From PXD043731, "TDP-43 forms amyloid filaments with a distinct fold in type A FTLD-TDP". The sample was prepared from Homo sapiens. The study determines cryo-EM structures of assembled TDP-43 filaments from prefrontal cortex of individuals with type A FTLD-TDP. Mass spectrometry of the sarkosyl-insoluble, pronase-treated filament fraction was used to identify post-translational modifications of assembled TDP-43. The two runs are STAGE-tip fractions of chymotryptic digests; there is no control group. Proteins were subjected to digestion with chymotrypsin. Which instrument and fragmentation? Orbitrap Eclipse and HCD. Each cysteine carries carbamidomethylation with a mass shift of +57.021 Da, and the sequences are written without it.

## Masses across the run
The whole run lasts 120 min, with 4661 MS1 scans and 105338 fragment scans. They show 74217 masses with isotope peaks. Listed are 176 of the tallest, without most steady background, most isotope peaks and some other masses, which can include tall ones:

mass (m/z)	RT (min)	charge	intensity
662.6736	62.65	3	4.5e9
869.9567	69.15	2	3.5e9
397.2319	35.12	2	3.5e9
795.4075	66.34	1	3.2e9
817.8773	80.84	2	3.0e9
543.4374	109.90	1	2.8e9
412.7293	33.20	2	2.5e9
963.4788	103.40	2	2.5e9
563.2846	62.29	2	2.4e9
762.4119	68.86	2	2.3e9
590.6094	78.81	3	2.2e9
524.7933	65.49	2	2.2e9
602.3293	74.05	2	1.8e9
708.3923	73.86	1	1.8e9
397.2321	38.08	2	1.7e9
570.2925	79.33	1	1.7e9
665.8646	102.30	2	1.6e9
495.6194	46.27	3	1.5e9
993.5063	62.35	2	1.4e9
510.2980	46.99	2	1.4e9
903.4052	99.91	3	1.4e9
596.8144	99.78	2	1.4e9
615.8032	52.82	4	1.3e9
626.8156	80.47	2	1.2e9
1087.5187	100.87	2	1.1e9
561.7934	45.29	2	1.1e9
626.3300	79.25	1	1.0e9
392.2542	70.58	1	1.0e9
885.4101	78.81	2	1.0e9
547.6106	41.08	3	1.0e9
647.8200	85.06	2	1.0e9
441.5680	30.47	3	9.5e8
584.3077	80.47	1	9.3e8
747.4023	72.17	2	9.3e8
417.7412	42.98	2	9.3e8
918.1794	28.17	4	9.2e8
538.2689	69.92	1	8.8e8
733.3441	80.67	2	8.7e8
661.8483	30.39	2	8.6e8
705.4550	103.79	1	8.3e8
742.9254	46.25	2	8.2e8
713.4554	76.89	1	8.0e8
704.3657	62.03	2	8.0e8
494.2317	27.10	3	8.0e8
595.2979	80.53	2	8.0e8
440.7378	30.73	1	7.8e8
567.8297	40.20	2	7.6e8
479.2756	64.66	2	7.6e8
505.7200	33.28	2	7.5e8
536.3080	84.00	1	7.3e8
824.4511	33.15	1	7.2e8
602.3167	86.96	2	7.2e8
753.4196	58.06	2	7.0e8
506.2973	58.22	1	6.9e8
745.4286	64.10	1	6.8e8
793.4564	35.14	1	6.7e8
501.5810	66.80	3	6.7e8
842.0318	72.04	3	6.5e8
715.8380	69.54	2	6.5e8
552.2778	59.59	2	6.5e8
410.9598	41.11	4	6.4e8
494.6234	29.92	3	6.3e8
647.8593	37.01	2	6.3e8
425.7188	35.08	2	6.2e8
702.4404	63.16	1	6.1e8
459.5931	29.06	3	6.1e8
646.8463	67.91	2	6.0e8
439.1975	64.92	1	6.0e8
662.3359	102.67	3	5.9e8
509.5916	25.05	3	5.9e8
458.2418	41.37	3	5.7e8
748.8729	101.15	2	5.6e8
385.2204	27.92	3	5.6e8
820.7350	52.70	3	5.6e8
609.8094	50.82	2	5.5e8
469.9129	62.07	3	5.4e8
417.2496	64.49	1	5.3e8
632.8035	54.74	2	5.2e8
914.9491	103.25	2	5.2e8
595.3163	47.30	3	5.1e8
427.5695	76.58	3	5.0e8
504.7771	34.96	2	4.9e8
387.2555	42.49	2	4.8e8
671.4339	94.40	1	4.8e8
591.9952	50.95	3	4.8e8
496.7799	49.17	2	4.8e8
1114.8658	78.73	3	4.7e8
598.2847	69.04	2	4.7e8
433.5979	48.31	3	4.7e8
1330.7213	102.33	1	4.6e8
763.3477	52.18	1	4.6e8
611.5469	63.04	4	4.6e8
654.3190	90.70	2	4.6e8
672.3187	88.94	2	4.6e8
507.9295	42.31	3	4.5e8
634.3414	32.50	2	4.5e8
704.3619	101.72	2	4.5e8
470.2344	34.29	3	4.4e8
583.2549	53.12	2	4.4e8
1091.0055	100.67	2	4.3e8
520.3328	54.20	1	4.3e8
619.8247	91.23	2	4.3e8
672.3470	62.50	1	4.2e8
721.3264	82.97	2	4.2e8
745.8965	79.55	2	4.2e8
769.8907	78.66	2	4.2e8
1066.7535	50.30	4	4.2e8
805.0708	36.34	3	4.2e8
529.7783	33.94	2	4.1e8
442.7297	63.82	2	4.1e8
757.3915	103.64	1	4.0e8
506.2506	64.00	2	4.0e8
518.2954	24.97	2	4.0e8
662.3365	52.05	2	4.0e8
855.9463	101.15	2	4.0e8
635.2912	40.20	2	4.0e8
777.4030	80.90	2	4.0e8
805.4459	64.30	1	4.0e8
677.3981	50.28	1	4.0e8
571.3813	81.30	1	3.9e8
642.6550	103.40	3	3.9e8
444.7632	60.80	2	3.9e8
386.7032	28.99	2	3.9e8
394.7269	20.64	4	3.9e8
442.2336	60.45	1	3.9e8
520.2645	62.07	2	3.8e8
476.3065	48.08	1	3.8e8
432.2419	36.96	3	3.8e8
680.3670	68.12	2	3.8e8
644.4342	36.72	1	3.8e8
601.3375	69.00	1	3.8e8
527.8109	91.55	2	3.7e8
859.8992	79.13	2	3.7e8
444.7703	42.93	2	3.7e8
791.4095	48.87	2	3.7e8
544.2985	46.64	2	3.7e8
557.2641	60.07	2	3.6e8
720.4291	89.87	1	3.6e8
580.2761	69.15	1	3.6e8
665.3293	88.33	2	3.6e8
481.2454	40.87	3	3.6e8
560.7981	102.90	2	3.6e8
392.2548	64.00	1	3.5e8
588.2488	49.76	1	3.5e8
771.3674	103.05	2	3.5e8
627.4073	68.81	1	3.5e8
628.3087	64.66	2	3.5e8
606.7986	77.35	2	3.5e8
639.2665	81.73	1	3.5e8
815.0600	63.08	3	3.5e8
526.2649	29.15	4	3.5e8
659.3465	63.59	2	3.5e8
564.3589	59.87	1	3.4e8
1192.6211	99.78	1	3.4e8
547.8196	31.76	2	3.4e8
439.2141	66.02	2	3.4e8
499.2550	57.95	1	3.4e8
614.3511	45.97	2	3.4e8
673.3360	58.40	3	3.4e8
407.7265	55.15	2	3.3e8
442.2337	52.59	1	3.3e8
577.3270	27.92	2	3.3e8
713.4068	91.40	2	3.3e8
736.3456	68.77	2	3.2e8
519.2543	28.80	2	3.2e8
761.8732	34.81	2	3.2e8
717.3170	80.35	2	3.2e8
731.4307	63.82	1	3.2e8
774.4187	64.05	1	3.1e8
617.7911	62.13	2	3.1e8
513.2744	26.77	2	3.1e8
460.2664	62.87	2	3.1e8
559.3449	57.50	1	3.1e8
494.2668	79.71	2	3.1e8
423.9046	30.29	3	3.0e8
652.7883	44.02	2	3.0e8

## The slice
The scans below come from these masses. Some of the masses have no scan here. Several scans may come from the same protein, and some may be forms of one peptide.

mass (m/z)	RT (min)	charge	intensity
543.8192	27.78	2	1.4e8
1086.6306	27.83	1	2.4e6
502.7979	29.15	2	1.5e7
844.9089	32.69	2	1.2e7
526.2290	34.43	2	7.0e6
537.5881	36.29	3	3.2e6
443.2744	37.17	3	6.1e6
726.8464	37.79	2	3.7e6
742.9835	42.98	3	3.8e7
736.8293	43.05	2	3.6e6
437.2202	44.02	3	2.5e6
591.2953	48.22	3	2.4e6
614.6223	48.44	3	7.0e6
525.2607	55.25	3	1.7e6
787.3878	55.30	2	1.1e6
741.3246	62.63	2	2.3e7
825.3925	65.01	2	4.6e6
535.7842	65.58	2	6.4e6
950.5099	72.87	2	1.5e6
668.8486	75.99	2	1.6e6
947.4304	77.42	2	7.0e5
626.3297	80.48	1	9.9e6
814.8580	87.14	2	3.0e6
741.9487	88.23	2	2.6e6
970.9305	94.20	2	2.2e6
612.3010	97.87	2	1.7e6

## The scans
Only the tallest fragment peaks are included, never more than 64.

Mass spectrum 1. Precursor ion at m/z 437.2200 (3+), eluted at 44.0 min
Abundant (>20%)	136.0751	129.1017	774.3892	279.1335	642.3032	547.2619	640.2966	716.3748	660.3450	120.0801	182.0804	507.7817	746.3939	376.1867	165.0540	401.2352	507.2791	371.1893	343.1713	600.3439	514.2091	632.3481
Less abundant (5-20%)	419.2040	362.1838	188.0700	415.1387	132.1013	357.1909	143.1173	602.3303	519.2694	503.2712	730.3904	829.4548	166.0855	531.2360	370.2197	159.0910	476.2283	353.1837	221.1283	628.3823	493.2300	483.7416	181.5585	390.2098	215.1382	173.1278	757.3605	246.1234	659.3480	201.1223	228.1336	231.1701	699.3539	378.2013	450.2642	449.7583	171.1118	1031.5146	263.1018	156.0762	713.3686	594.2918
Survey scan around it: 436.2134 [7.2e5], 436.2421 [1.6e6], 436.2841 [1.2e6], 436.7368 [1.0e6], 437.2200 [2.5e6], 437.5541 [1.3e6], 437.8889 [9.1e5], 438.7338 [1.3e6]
Matches:
#1 KKMDVGGLSDPY - secure
Source protein: Synaptotagmin-1 (SYT1, P21579) (or a close relative)
Annotation: 129.1017 is b2++, 136.0751 is imm(Y), 182.0804 is y1+, 228.1336 is int. GGL, 279.1335 is y2+, 602.3303 is b5+, 659.3480 is b6+, 699.3539 is b7-NH3+, 716.3748 is b7+, 829.4548 is b8+, 1031.5146 is b10+

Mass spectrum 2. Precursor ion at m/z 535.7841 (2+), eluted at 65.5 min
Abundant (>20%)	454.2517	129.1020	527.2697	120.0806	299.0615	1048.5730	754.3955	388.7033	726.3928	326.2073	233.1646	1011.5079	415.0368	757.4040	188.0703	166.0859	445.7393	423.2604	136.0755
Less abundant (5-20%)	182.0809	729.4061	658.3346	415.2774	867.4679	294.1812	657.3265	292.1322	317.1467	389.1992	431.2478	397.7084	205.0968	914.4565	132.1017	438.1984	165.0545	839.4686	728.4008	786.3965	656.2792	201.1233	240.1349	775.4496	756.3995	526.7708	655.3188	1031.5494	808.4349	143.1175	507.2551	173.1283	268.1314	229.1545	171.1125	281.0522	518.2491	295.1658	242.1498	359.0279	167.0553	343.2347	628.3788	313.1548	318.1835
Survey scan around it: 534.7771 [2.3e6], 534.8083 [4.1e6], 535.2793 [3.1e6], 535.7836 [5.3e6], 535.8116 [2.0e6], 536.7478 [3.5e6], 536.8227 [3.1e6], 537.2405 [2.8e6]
Matches: unknown

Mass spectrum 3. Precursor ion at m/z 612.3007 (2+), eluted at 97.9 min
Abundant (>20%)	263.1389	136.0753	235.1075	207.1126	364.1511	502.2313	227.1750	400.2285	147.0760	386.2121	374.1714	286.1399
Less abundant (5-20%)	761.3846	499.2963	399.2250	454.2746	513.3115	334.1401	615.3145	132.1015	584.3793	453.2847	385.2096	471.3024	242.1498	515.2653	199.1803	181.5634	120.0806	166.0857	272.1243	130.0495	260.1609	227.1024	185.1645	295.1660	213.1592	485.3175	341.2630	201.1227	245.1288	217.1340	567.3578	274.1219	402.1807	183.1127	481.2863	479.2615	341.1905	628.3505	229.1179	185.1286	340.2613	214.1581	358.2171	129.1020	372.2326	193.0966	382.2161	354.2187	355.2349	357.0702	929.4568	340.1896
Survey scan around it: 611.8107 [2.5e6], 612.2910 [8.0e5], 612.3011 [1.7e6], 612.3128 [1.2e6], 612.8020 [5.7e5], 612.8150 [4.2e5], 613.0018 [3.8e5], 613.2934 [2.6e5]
Matches:
#1 SFEVPFEQIQ - secure
Source protein: Synaptotagmin-1 (SYT1, P21579)
Annotation: 120.0806 is imm(F), 130.0495 is y1-NH3+, 147.0760 is y1+, 207.1126 is a2+, 235.1075 is b2+, 242.1498 is y2-H2O+, 260.1609 is y2+, 364.1511 is b3+, 761.3846 is y6+

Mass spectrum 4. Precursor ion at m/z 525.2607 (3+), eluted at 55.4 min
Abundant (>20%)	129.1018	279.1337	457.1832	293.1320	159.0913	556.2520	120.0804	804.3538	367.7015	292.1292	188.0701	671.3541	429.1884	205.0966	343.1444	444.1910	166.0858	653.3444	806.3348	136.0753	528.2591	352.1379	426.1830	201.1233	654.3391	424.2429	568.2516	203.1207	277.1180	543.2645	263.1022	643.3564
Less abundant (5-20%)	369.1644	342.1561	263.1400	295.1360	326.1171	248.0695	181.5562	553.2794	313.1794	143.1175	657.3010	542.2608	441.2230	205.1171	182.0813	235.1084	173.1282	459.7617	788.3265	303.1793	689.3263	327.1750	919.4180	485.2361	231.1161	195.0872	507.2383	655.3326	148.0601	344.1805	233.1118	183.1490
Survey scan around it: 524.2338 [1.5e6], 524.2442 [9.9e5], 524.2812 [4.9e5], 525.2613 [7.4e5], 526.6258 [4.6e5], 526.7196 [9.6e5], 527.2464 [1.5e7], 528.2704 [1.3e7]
Matches:
#1 KVPMNTVDFGHVTE - probable
Source protein: Synaptotagmin-1 (SYT1, P21579)
Annotation: 120.0804 is imm(F), 148.0601 is y1+, 327.1750 is b6-H2O++, 485.2361 is y4+, 542.2608 is y5+, 553.2794 is b5-NH3+, 643.3564 is a6+, 653.3444 is b6-H2O+, 671.3541 is b6+, 689.3263 is y6+, 804.3538 is y7+

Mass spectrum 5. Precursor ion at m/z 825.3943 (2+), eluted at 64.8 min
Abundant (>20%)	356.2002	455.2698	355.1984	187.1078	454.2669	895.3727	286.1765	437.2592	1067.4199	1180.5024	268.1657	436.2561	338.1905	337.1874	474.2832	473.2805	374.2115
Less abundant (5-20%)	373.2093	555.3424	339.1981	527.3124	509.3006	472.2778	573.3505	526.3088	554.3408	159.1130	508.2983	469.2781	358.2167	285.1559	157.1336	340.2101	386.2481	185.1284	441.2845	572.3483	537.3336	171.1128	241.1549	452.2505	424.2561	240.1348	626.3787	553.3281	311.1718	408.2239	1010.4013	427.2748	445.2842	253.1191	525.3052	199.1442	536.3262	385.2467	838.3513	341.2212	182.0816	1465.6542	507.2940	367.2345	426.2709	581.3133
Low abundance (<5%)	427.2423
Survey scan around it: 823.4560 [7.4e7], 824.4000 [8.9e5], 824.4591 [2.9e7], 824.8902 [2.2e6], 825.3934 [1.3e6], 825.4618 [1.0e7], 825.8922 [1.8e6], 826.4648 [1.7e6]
Matches:
#1 ALGNIIGDGPQCRDY as its M+1 isotope - secure
Source protein: Importin subunit alpha-4 (KPNA3, O00505) (or a close relative)
Annotation: 157.1336 is a2+, 182.0816 is y1+, 185.1284 is b2+, 441.2845 is a5+, 452.2505 is b5-NH3+, 469.2781 is b5+, 838.3513 is y6+, 895.3727 is y7+, 1010.4013 is y8+, 1067.4199 is y9+, 1180.5024 is y10+

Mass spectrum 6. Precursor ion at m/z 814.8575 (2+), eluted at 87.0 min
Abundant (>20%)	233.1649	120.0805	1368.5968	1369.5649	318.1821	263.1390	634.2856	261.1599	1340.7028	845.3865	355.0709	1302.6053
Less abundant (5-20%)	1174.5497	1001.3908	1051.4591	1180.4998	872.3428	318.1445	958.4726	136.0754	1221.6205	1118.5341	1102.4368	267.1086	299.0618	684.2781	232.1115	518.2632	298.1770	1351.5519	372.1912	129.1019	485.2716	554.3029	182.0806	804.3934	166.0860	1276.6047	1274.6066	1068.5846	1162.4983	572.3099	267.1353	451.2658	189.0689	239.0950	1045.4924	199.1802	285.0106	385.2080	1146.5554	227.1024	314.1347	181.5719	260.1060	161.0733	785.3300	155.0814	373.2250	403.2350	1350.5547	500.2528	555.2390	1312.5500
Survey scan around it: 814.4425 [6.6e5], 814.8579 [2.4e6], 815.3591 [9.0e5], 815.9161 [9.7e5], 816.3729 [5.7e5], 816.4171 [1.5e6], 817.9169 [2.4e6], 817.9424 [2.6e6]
Matches:
#1 FLGMESCGIHETTF - secure
Source protein: Actin, cytoplasmic 2 (ACTG1, P63261) (or a close relative)
Annotation: 120.0805 is imm(F), 166.0860 is y1+, 233.1649 is a2+, 261.1599 is b2+, 267.1353 is y2+, 318.1821 is b3+, 634.2856 is y5+, 804.3934 is y7+, 1051.4591 is y9+, 1162.4983 is y10-H2O+, 1180.4998 is y10+, 1350.5547 is y12-H2O+

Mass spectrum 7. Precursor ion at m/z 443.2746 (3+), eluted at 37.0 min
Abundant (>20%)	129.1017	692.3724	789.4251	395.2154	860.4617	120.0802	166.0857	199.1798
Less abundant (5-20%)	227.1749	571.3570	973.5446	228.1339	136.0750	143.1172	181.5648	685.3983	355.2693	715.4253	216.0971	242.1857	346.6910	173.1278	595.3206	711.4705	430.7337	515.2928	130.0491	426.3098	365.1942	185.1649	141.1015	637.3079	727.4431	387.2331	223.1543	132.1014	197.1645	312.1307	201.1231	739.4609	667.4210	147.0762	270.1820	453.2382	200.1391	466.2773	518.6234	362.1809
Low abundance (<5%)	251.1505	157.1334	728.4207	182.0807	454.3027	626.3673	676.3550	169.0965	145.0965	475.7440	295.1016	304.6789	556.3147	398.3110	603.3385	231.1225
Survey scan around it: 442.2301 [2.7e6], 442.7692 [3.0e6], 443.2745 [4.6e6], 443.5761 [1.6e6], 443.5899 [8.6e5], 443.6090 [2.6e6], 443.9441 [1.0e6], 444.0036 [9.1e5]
Matches:
#1 IKIIAPPERKY - secure
Source protein: Actin, cytoplasmic 2 (ACTG1, P63261) (or a close relative)
Annotation: 136.0750 is imm(Y), 147.0762 is y2-NH3++, 182.0807 is y1+, 242.1857 is b2+, 346.6910 is y5++, 355.2693 is b3+, 395.2154 is y6++, 426.3098 is int. KIIA, 430.7337 is y7++, 466.2773 is y3+, 595.3206 is y4+, 692.3724 is y5+, 789.4251 is y6+, 860.4617 is y7+, 973.5446 is y8+

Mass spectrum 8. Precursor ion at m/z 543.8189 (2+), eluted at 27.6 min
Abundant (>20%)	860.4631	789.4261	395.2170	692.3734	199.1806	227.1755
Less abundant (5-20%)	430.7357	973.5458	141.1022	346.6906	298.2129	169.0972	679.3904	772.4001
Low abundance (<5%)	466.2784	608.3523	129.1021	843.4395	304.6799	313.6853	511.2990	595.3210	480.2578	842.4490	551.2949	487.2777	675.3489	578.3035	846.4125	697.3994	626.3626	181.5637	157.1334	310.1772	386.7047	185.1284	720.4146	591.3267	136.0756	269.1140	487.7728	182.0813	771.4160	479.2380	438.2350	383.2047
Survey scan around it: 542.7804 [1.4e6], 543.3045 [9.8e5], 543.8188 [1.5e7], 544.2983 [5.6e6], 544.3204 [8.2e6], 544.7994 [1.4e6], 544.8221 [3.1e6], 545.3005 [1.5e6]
Compared with scan 7, the neutral mass is about 241.18 Da lighter. Recurring here: that scan's y4+, y5+, y5++, y6+, y6++, y7+, y7++ and y8+.
Matches:
#1 IIAPPERKY - secure
Source protein: Actin, cytoplasmic 2 (ACTG1, P63261) (or a close relative)
Annotation: 136.0756 is imm(Y), 141.1022 is int. AP-CO, 157.1334 is int. IA-CO, 169.0972 is int. AP, 182.0813 is y1+, 185.1284 is int. IA, 199.1806 is a2+, 227.1755 is b2+, 298.2129 is b3+, 310.1772 is y2+, 346.6906 is y5++, 383.2047 is int. PER, 386.7047 is y6-NH3++, 395.2170 is y6++, 430.7357 is y7++, 466.2784 is y3+, 480.2578 is int. PPER, 487.2777 is y8++, 511.2990 is int. PERK, 595.3210 is y4+, 608.3523 is int. PPERK, 675.3489 is y5-NH3+, 692.3734 is y5+, 771.4160 is y6-H2O+, 772.4001 is y6-NH3+, 789.4261 is y6+, 842.4490 is y7-H2O+, 843.4395 is y7-NH3+, 860.4631 is y7+, 973.5458 is y8+

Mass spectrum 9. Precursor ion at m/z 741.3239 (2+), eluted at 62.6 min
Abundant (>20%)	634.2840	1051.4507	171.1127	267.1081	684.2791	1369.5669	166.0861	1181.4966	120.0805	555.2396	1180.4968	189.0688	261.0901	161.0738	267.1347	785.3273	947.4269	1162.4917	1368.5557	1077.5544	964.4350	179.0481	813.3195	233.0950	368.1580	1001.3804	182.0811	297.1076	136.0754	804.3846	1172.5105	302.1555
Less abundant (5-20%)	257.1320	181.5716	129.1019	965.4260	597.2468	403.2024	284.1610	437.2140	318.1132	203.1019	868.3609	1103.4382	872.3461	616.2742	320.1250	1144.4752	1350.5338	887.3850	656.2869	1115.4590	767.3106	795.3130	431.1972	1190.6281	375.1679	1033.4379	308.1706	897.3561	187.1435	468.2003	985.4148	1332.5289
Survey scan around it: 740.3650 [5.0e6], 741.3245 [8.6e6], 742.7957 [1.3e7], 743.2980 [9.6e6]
Compared with scan 6, the neutral mass is about 147.07 Da lighter. The peaks in common include scan 6's y1+, y2+, y5+, y7+, y9+ and y10+. Moved by the same mass: scan 6's b3+ to 171.1127 (b2+ here).
Matches:
#1 LGMESCGIHETTF - secure
Source protein: Actin, cytoplasmic 2 (ACTG1, P63261) (or a close relative)
Annotation: 120.0805 is imm(F), 166.0861 is y1+, 171.1127 is b2+, 267.1347 is y2+, 302.1555 is b3+, 308.1706 is int. GIH, 318.1132 is int. GME, 368.1580 is int. HET, 403.2024 is a4+, 431.1972 is b4+, 437.2140 is int. GIHE, 468.2003 is int. CGIH, 616.2742 is y5-H2O+, 634.2840 is y5+, 804.3846 is y7+, 985.4148 is b9+, 1033.4379 is y9-H2O+, 1051.4507 is y9+, 1162.4917 is y10-H2O+, 1180.4968 is y10+, 1181.4966 is y10+ 13C, 1350.5338 is y12-H2O+, 1368.5557 is y12+, 1369.5669 is y12+ 13C

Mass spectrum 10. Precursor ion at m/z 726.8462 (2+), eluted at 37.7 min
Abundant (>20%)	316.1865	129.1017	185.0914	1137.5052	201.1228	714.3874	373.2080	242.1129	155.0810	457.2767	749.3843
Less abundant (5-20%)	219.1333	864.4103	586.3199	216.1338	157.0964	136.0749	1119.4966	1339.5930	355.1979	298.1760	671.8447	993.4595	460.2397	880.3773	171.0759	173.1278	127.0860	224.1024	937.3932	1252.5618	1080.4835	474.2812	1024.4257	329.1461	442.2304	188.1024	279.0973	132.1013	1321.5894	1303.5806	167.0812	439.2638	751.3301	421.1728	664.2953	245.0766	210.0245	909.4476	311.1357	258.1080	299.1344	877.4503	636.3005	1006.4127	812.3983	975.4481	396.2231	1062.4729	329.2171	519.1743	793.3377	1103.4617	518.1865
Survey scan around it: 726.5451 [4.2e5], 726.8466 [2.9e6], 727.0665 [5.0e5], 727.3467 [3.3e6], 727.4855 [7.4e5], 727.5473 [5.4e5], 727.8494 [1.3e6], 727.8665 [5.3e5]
Matches:
#1 ISKQEYDESGPSI - secure
Source protein: Actin, cytoplasmic 2 (ACTG1, P63261) (or a close relative)
Annotation: 127.0860 is int. GP-CO, 132.1013 is y1+, 136.0749 is imm(Y), 155.0810 is int. GP, 157.0964 is int. PS-CO, 167.0812 is int. PS-H2O, 173.1278 is a2+, 185.0914 is int. PS, 201.1228 is b2+, 216.1338 is int. SK, 219.1333 is y2+, 224.1024 is int. SGP-H2O, 242.1129 is int. SGP, 245.0766 is int. DE, 258.1080 is int. QE, 279.0973 is int. YD, 298.1760 is y3-H2O+, 316.1865 is y3+, 329.1461 is int. SGPS, 329.2171 is b3+, 355.1979 is y4-H2O+, 373.2080 is y4+, 421.1728 is int. QEY, 439.2638 is b4-H2O+, 442.2304 is y5-H2O+, 457.2767 is b4+, 460.2397 is y5+, 586.3199 is b5+, 749.3843 is b6+, 864.4103 is b7+, 975.4481 is b8-H2O+, 993.4595 is b8+, 1062.4729 is b9-H2O+, 1080.4835 is b9+, 1119.4966 is b10-H2O+, 1137.5052 is b10+, 1252.5618 is y11+, 1303.5806 is b12-H2O+, 1321.5894 is b12+, 1339.5930 is y12+

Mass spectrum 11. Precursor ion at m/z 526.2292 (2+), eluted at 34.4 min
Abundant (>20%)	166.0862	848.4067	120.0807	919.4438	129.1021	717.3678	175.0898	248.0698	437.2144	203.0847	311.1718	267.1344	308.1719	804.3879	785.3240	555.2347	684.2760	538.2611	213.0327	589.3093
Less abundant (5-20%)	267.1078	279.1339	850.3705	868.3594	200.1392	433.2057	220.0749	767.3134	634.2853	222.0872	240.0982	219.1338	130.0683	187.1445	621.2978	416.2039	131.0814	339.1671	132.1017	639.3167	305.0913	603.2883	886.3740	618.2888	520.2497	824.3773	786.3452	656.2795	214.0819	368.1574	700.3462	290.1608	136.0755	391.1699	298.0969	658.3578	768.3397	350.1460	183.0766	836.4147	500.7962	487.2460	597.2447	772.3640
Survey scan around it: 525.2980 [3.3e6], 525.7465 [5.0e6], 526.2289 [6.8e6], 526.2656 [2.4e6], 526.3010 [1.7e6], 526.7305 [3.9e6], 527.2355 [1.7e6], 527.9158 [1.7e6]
Against scan 9, the neutral mass is about 430.19 Da lighter. Recurring here: that scan's y1+, y2+, y5+ and y7+. Moved by the same mass: that scan's b9+ to 555.2347 (b5+ here).
Matches:
#1 SCGIHETTF - secure
Source protein: Actin, cytoplasmic 2 (ACTG1, P63261) (or a close relative)
Annotation: 120.0807 is imm(F), 166.0862 is y1+, 220.0749 is a2+, 248.0698 is b2+, 267.1344 is y2+, 305.0913 is b3+, 308.1719 is int. GIH, 350.1460 is int. HET-H2O, 368.1574 is int. HET, 437.2144 is int. GIHE, 555.2347 is b5+, 634.2853 is y5+, 656.2795 is a6+, 684.2760 is b6+, 767.3134 is b7-H2O+, 785.3240 is b7+, 804.3879 is y7+, 868.3594 is b8-H2O+, 886.3740 is b8+

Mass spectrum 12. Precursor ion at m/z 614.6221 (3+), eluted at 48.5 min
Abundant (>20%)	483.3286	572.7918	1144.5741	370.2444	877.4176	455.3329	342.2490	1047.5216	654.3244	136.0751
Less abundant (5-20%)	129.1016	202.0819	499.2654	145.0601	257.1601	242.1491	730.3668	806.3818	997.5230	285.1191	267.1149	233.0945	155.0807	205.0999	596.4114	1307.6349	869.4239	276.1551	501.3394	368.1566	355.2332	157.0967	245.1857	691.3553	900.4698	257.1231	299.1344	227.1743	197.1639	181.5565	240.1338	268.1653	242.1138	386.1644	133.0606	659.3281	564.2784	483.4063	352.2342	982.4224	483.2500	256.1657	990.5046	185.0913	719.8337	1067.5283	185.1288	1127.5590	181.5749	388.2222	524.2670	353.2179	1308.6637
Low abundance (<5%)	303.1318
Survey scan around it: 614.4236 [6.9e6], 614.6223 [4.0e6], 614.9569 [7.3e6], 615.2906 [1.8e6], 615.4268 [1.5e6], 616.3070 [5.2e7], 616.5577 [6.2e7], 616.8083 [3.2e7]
Matches:
#1 SGGTTMYPGIADRMQKE - secure
Source protein: Actin, cytoplasmic 2 (ACTG1, P63261) (or a close relative)
Annotation: 136.0751 is imm(Y), 145.0601 is b2+, 155.0807 is int. PG, 185.1288 is int. IA, 202.0819 is b3+, 205.0999 is int. TM-CO, 233.0945 is int. TM, 242.1491 is int. GIA, 257.1601 is int. QK, 268.1653 is int. PGI, 276.1551 is y2+, 285.1191 is b4-H2O+, 303.1318 is b4+, 386.1644 is b5-H2O+, 524.2670 is y9++, 564.2784 is y10-NH3++, 572.7918 is y10++, 654.3244 is y11++, 691.3553 is y5+, 719.8337 is b14++, 806.3818 is y6+, 877.4176 is y7+, 990.5046 is y8+, 1047.5216 is y9+, 1127.5590 is y10-NH3+, 1144.5741 is y10+, 1307.6349 is y11+

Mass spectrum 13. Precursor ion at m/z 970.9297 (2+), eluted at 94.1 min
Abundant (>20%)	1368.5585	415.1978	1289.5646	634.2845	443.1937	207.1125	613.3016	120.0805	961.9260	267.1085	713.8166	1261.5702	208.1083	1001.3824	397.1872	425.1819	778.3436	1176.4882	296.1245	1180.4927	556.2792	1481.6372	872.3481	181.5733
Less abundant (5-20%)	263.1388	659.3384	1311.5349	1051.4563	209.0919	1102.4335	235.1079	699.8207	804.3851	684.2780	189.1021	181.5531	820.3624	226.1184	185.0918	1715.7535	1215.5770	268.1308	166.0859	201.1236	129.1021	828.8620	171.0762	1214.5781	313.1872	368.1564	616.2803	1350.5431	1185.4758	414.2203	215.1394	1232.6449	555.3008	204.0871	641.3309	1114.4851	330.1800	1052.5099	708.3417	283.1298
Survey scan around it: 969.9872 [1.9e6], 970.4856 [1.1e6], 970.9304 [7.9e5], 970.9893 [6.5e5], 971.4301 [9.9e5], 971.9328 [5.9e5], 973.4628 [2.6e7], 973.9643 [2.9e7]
Against scan 6, this peptide measures about 312.14 Da heavier. The peaks in common include that scan's y1+, y5+, y7+, y9+ and y10+.
Matches:
#1 QPSFLGMESCGIHETTF - secure
Source protein: Actin, cytoplasmic 2 (ACTG1, P63261) (or a close relative)
Annotation: 120.0805 is imm(F), 166.0859 is y1+, 185.0918 is int. PS, 207.1125 is int. SF-CO, 208.1083 is b2-H2O+, 209.0919 is b2-NH3+, 226.1184 is b2+, 235.1079 is int. SF, 267.1085 is int. HE, 296.1245 is b3-NH3+, 368.1564 is int. HET, 443.1937 is b4-NH3+, 556.2792 is b5-NH3+, 613.3016 is b6-NH3+, 616.2803 is y5-H2O+, 634.2845 is y5+, 713.8166 is b13-H2O++, 778.3436 is b14-H2O++, 804.3851 is y7+, 828.8620 is b15-H2O++, 961.9260 is precursor-H2O++, 1051.4563 is y9+, 1176.4882 is b11-H2O+, 1180.4927 is y10+, 1289.5646 is b12-H2O+, 1311.5349 is y11+, 1350.5431 is y12-H2O+, 1368.5585 is y12+, 1481.6372 is y13+, 1715.7535 is y15+

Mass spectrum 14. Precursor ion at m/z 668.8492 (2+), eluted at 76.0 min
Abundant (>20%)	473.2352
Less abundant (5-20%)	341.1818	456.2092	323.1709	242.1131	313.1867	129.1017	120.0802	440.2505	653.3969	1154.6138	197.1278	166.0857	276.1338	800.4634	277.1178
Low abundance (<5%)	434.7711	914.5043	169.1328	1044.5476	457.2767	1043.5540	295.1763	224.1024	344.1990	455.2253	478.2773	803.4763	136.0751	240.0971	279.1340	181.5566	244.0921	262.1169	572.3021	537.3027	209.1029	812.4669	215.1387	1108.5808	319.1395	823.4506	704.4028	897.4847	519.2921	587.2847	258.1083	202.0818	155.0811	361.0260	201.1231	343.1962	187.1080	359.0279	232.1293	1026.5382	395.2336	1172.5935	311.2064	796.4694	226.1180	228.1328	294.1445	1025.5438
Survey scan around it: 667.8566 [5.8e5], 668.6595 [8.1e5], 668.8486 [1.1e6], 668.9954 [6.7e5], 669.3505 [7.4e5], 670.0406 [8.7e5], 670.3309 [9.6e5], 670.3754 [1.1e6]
Matches:
#1 KTLNPVFNEQF - secure
Source protein: Synaptotagmin-1 (SYT1, P21579)
Annotation: 120.0802 is imm(F), 166.0857 is y1+, 276.1338 is y2-H2O+, 277.1178 is y2-NH3+, 294.1445 is y2+, 440.2505 is b4-NH3+, 457.2767 is b4+, 537.3027 is b5-NH3+, 653.3969 is b6+, 800.4634 is b7+, 897.4847 is b8-NH3+, 914.5043 is b8+, 1025.5438 is b9-H2O+, 1026.5382 is b9-H2O+ 13C, 1043.5540 is b9+

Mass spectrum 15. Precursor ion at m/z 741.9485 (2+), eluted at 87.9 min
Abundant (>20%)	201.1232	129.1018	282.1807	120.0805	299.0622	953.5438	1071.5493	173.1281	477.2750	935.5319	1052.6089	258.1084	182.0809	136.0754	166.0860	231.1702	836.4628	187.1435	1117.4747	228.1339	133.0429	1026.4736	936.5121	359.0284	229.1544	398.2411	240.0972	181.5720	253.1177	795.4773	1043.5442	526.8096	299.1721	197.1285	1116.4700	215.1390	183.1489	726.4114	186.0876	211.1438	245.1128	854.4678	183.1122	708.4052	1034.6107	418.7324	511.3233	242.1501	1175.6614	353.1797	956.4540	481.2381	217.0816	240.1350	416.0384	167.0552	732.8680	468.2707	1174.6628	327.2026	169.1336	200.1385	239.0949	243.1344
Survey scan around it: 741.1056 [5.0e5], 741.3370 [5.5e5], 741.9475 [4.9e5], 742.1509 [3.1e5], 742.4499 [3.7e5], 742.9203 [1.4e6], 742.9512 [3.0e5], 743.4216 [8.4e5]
Matches:
#1 EQIQKVQVVVTVL - secure
Source protein: Synaptotagmin-1 (SYT1, P21579) (or a close relative)
Annotation: 231.1702 is y2+, 240.0972 is b2-H2O+, 258.1084 is b2+, 327.2026 is int. VQV, 353.1797 is b3-H2O+, 418.7324 is b7-H2O++, 468.2707 is b8-H2O++, 477.2750 is b8++, 481.2381 is b4-H2O+, 526.8096 is b9++, 708.4052 is b6-H2O+, 726.4114 is b6+, 836.4628 is b7-H2O+, 854.4678 is b7+, 935.5319 is b8-H2O+, 936.5121 is b8-NH3+, 953.5438 is b8+, 1034.6107 is b9-H2O+, 1052.6089 is b9+

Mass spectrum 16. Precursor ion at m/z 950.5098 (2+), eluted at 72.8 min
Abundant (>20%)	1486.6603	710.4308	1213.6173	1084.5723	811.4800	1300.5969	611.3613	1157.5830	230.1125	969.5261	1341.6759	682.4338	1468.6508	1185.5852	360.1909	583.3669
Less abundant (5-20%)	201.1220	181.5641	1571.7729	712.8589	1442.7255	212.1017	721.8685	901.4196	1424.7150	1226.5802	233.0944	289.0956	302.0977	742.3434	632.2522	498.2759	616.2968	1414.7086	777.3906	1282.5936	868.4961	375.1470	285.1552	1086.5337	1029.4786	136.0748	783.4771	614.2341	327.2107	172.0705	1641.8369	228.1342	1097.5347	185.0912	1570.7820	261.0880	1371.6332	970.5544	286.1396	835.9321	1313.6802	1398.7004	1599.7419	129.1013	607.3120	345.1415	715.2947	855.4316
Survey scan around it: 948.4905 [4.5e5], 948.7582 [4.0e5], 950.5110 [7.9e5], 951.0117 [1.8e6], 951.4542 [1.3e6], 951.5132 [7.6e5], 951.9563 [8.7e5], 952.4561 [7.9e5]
Matches:
#1 RAVGNIVTGTDEQTQVVL - secure
Source protein: Importin subunit alpha-4 (KPNA3, O00505) (or a close relative)
Annotation: 228.1342 is int. AVG, 285.1552 is int. GNI, 327.2107 is b3+, 498.2759 is b5+, 583.3669 is a6+, 607.3120 is b12++, 611.3613 is b6+, 682.4338 is a7+, 710.4308 is b7+, 712.8589 is b14-H2O++, 721.8685 is b14++, 777.3906 is b15-NH3++, 811.4800 is b8+, 868.4961 is b9+, 1084.5723 is b11+, 1213.6173 is b12+, 1313.6802 is a13+, 1341.6759 is b13+, 1424.7150 is b14-H2O+, 1442.7255 is b14+, 1570.7820 is b15+, 1571.7729 is b15+ 13C
Probable second peptide in the scan: EMEQNLRQGVDADINGL, 2+, precursor 951.45. Ions: 261.0880 is b2+, 901.4196 is b7+, 1029.4786 is b8+, 1157.5830 is y11+, 1300.5969 is b11+, 1371.6332 is b12+, 1486.6603 is b13+, 1599.7419 is b14+

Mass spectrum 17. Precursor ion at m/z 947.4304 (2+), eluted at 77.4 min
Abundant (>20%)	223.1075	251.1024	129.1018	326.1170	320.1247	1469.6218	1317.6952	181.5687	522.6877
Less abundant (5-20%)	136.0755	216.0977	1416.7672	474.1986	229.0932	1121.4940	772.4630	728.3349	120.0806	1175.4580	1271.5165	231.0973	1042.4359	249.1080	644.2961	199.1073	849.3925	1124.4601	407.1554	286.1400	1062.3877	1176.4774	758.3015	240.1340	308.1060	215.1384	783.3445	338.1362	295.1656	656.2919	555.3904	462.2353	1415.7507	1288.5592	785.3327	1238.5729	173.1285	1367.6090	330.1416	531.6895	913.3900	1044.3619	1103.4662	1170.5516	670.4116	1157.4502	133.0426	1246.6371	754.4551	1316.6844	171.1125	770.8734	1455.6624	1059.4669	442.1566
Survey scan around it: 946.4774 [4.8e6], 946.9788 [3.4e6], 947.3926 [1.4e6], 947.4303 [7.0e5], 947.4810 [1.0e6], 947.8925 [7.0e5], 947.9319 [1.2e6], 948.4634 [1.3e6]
Matches:
#1 (-17.03)-QSAEKEEQEKLGDICF - probable
Source protein: Synaptotagmin-1 (SYT1, P21579)
Annotation: 120.0806 is imm(F), 133.0426 is imm(C(cam)), 308.1060 is y2-H2O+, 326.1170 is y2+, 656.2919 is b6+, 728.3349 is b13++, 785.3327 is b7+, 913.3900 is b8+, 1042.4359 is b9+, 1238.5729 is y10+, 1367.6090 is y11+, 1455.6624 is b13+

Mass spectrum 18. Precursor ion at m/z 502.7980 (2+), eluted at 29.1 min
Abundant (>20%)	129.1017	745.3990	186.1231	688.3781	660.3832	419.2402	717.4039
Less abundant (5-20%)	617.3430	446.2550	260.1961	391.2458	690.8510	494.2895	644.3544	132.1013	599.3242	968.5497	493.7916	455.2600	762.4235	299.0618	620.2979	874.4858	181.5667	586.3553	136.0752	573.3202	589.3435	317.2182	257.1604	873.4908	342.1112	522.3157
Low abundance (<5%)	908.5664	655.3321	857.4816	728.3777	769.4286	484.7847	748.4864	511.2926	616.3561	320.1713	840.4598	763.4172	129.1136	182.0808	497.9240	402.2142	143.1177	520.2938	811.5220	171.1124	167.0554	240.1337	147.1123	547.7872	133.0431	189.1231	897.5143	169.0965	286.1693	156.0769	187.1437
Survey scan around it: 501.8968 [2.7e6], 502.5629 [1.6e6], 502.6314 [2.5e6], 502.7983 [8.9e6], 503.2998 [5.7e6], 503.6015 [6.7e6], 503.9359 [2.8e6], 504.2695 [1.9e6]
Matches:
#1 RYVPTAGKL - secure
Source protein: Synaptotagmin-1 (SYT1, P21579) (or a close relative)
Annotation: 129.1136 is a1+, 132.1013 is y1+, 136.0752 is imm(Y), 257.1604 is int. AGK, 260.1961 is y2+, 317.2182 is y3+, 320.1713 is b2+, 391.2458 is a3+, 402.2142 is b3-NH3+, 419.2402 is b3+, 455.2600 is int. PTAGK, 493.7916 is precursor-H2O++, 494.2895 is precursor-NH3++, 586.3553 is y6+, 589.3435 is a5+, 599.3242 is b5-H2O+, 617.3430 is b5+, 660.3832 is a6+, 688.3781 is b6+, 717.4039 is a7+, 728.3777 is b7-NH3+, 745.3990 is b7+, 873.4908 is b8+

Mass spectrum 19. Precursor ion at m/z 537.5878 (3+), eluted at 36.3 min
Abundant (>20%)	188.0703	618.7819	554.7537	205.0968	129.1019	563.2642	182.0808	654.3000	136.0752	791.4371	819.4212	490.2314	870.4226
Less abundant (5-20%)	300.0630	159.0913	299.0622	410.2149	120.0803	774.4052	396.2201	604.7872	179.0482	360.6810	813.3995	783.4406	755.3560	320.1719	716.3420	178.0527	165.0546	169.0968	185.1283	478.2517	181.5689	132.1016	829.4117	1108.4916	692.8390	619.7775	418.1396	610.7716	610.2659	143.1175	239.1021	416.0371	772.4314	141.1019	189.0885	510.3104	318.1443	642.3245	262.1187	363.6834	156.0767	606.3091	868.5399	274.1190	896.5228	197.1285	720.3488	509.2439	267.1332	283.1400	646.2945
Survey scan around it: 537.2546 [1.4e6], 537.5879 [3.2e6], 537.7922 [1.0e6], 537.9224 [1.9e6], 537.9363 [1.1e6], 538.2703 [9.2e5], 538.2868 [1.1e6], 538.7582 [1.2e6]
Matches:
#1 RSPHQNVCEQAVW - secure
Source protein: Importin subunit alpha-4 (KPNA3, O00505)
Annotation: 159.0913 is imm(W), 205.0968 is y1+, 360.6810 is b6++, 410.2149 is b7++, 418.1396 is int. CEQ, 478.2517 is b4+, 490.2314 is b8++, 554.7537 is b9++, 606.3091 is b5+, 610.2659 is b10-NH3++, 610.7716 is b10-NH3++ 13C, 618.7819 is b10++, 654.3000 is b11++, 720.3488 is b6+, 819.4212 is b7+, 1108.4916 is b9+

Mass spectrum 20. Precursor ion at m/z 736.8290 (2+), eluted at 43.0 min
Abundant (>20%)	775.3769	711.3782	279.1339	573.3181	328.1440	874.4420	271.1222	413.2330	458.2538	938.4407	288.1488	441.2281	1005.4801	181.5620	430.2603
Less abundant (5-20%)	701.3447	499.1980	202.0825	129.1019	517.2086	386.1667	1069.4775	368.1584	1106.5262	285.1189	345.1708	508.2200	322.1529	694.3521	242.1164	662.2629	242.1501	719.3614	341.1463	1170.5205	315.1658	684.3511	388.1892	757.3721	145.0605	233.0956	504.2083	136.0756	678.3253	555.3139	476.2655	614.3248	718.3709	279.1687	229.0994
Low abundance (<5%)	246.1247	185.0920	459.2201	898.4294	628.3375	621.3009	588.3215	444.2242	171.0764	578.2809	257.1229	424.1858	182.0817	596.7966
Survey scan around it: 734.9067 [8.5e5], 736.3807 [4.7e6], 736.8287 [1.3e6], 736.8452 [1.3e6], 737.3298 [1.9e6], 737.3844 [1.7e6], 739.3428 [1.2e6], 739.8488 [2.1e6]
Against scan 12, the neutral mass is about 369.20 Da lighter. Recurring here: that scan's b2+ and b3+. Moved by the same mass: that scan's y5+ to 322.1529 (y2+ here), y7+ to 508.2200 (y4+ here), y8+ to 621.3009 (y5+ here), y9+ to 678.3253 (y6+ here), y10+ to 775.3769 (y7+ here).
Matches:
#1 SGGTTMYPGIADRM(+15.99) - secure
Source protein: Actin, cytoplasmic 2 (ACTG1, P63261) (or a close relative)
Annotation: 136.0756 is imm(Y), 145.0605 is b2+, 202.0825 is b3+, 242.1501 is int. GIA, 285.1189 is b4-H2O+, 322.1529 is y2+, 386.1667 is b5-H2O+, 388.1892 is y7++, 508.2200 is y4+, 517.2086 is b6-H2O+, 614.3248 is y6-CH4SO+, 621.3009 is y5+, 678.3253 is y6+, 711.3782 is y7-CH4SO+, 757.3721 is y7-H2O+, 775.3769 is y7+, 874.4420 is y8-CH4SO+, 938.4407 is y8+, 1005.4801 is y9-CH4SO+, 1069.4775 is y9+, 1106.5262 is y10-CH4SO+, 1170.5205 is y10+

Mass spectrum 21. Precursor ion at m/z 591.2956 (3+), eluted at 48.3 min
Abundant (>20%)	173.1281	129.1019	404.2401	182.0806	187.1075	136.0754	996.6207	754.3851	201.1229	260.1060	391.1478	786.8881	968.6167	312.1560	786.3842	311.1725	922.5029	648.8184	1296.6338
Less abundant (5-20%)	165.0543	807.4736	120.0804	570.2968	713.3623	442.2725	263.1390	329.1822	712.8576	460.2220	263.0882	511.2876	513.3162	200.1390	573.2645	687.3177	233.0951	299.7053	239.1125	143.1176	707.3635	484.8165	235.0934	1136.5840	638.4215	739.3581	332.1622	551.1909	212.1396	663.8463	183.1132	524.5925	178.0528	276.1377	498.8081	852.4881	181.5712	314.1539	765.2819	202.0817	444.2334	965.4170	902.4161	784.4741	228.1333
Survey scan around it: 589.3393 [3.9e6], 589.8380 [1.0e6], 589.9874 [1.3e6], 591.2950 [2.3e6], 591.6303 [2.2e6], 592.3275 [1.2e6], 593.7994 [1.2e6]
Matches:
#1 SIM(+15.99)KCDVDIRKDLY - secure
Source protein: Actin, cytoplasmic 2 (ACTG1, P63261) (or a close relative)
Annotation: 136.0754 is imm(Y), 173.1281 is a2+, 182.0806 is y1+, 183.1132 is b2-H2O+, 201.1229 is b2+, 404.2401 is y6++, 511.2876 is y8++, 513.3162 is int. DIRK, 524.5925 is y12+++, 648.8184 is y10++, 687.3177 is b6-CH4SO+, 712.8576 is y11++, 713.3623 is y11++ 13C, 739.3581 is b12++, 754.3851 is y12-CH4SO++, 786.3842 is y12++, 786.8881 is b13-H2O++, 807.4736 is y6+, 922.5029 is y7+, 965.4170 is b8+, 1136.5840 is y9+, 1296.6338 is y10+

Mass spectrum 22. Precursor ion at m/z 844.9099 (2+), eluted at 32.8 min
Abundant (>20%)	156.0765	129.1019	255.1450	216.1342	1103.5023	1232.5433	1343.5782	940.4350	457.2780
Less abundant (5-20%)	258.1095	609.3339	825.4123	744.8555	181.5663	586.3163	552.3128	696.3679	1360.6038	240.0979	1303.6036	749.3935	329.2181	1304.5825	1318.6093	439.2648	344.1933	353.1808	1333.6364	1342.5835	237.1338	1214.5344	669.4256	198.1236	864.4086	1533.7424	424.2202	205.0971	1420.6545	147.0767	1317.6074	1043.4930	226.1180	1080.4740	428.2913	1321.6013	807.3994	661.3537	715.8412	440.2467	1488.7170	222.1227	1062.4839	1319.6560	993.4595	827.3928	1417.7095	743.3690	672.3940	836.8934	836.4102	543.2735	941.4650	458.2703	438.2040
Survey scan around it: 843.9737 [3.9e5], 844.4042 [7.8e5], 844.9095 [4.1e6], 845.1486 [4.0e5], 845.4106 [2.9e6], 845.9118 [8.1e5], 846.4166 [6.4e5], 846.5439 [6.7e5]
Compared with scan 10, this peptide measures about 236.13 Da heavier. Recurring here: scan 10's b3+, b4+, b5+, b6+, b7+, b8+, b9+ and b12+. Shifted by that mass: that scan's y3+ to 552.3128 (y5+ here), y4+ to 609.3339 (y6+ here), y5+ to 696.3679 (y7+ here), y11+ to 1488.7170 (y13+ here).
Matches:
#1 ISKQEYDESGPSIVH - secure
Source protein: Actin, cytoplasmic 2 (ACTG1, P63261) (or a close relative)
Annotation: 156.0765 is y1+, 198.1236 is int. SK-H2O, 216.1342 is int. SK, 237.1338 is y2-H2O+, 240.0979 is int. QE-H2O, 255.1450 is y2+, 258.1095 is int. QE, 329.2181 is b3+, 344.1933 is int. SKQ, 439.2648 is b4-H2O+, 440.2467 is b4-NH3+, 457.2780 is b4+, 552.3128 is y5+, 586.3163 is b5+, 609.3339 is y6+, 696.3679 is y7+, 744.8555 is y13++, 749.3935 is b6+, 807.3994 is y8-H2O+, 825.4123 is y8+, 836.4102 is precursor-NH3++, 864.4086 is b7+, 940.4350 is y9+, 993.4595 is b8+, 1062.4839 is b9-H2O+, 1080.4740 is b9+, 1103.5023 is y10+, 1214.5344 is y11-H2O+, 1232.5433 is y11+, 1304.5825 is b12-NH3+, 1321.6013 is b12+, 1342.5835 is y12-H2O+, 1343.5782 is y12-NH3+, 1360.6038 is y12+, 1488.7170 is y13+, 1533.7424 is b14+

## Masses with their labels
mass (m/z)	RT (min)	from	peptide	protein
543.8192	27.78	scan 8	IIAPPERKY	ACTG1 (or a close relative)
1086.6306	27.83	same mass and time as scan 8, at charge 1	IIAPPERKY	ACTG1 (or a close relative)
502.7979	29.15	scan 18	RYVPTAGKL	SYT1 (or a close relative)
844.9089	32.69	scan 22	ISKQEYDESGPSIVH	ACTG1 (or a close relative)
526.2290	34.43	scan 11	SCGIHETTF	ACTG1 (or a close relative)
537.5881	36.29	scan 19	RSPHQNVCEQAVW	KPNA3
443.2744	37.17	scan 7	IKIIAPPERKY	ACTG1 (or a close relative)
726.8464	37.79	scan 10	ISKQEYDESGPSI	ACTG1 (or a close relative)
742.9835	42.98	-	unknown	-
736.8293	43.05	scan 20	SGGTTMYPGIADRM(+15.99)	ACTG1 (or a close relative)
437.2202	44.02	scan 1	KKMDVGGLSDPY	SYT1 (or a close relative)
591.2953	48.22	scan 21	SIM(+15.99)KCDVDIRKDLY	ACTG1 (or a close relative)
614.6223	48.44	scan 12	SGGTTMYPGIADRMQKE	ACTG1 (or a close relative)
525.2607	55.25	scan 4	KVPMNTVDFGHVTE	SYT1
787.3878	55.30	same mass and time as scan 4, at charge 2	KVPMNTVDFGHVTE	SYT1
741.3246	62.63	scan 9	LGMESCGIHETTF	ACTG1 (or a close relative)
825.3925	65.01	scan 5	ALGNIIGDGPQCRDY as its M+1 isotope	KPNA3 (or a close relative)
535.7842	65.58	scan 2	unknown	-
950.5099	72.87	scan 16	RAVGNIVTGTDEQTQVVL	KPNA3 (or a close relative)
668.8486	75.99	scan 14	KTLNPVFNEQF	SYT1
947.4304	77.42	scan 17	(-17.03)-QSAEKEEQEKLGDICF	SYT1
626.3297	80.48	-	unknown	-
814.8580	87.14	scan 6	FLGMESCGIHETTF	ACTG1 (or a close relative)
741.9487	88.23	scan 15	EQIQKVQVVVTVL	SYT1 (or a close relative)
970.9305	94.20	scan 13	QPSFLGMESCGIHETTF	ACTG1 (or a close relative)
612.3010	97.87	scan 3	SFEVPFEQIQ	SYT1

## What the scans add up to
- Scans 1, 3, 4, 14, 15, 17 and 18: 7 peptides of Synaptotagmin-1 (SYT1, P21579). These scans cover residues 201-211, 245-258, 264-279, 282-290, 301-312 and 345-363 of its 422 residues. 3 of the peptides could also come from a close relative.
- Scans 5, 16 and 19: 3 peptides of Importin subunit alpha-4 (KPNA3, O00505). These scans cover residues 167-194 and 306-323 of its 521 residues. 2 of the peptides could also come from a close relative.
- Scans 6, 7, 8, 9, 10, 11, 12, 13, 20, 21 and 22: 11 peptides of Actin, cytoplasmic 2 (ACTG1, P63261). These scans cover residues 263-279, 281-294, 300-316, 327-337 and 357-371 of its 375 residues. Each could also come from a close relative.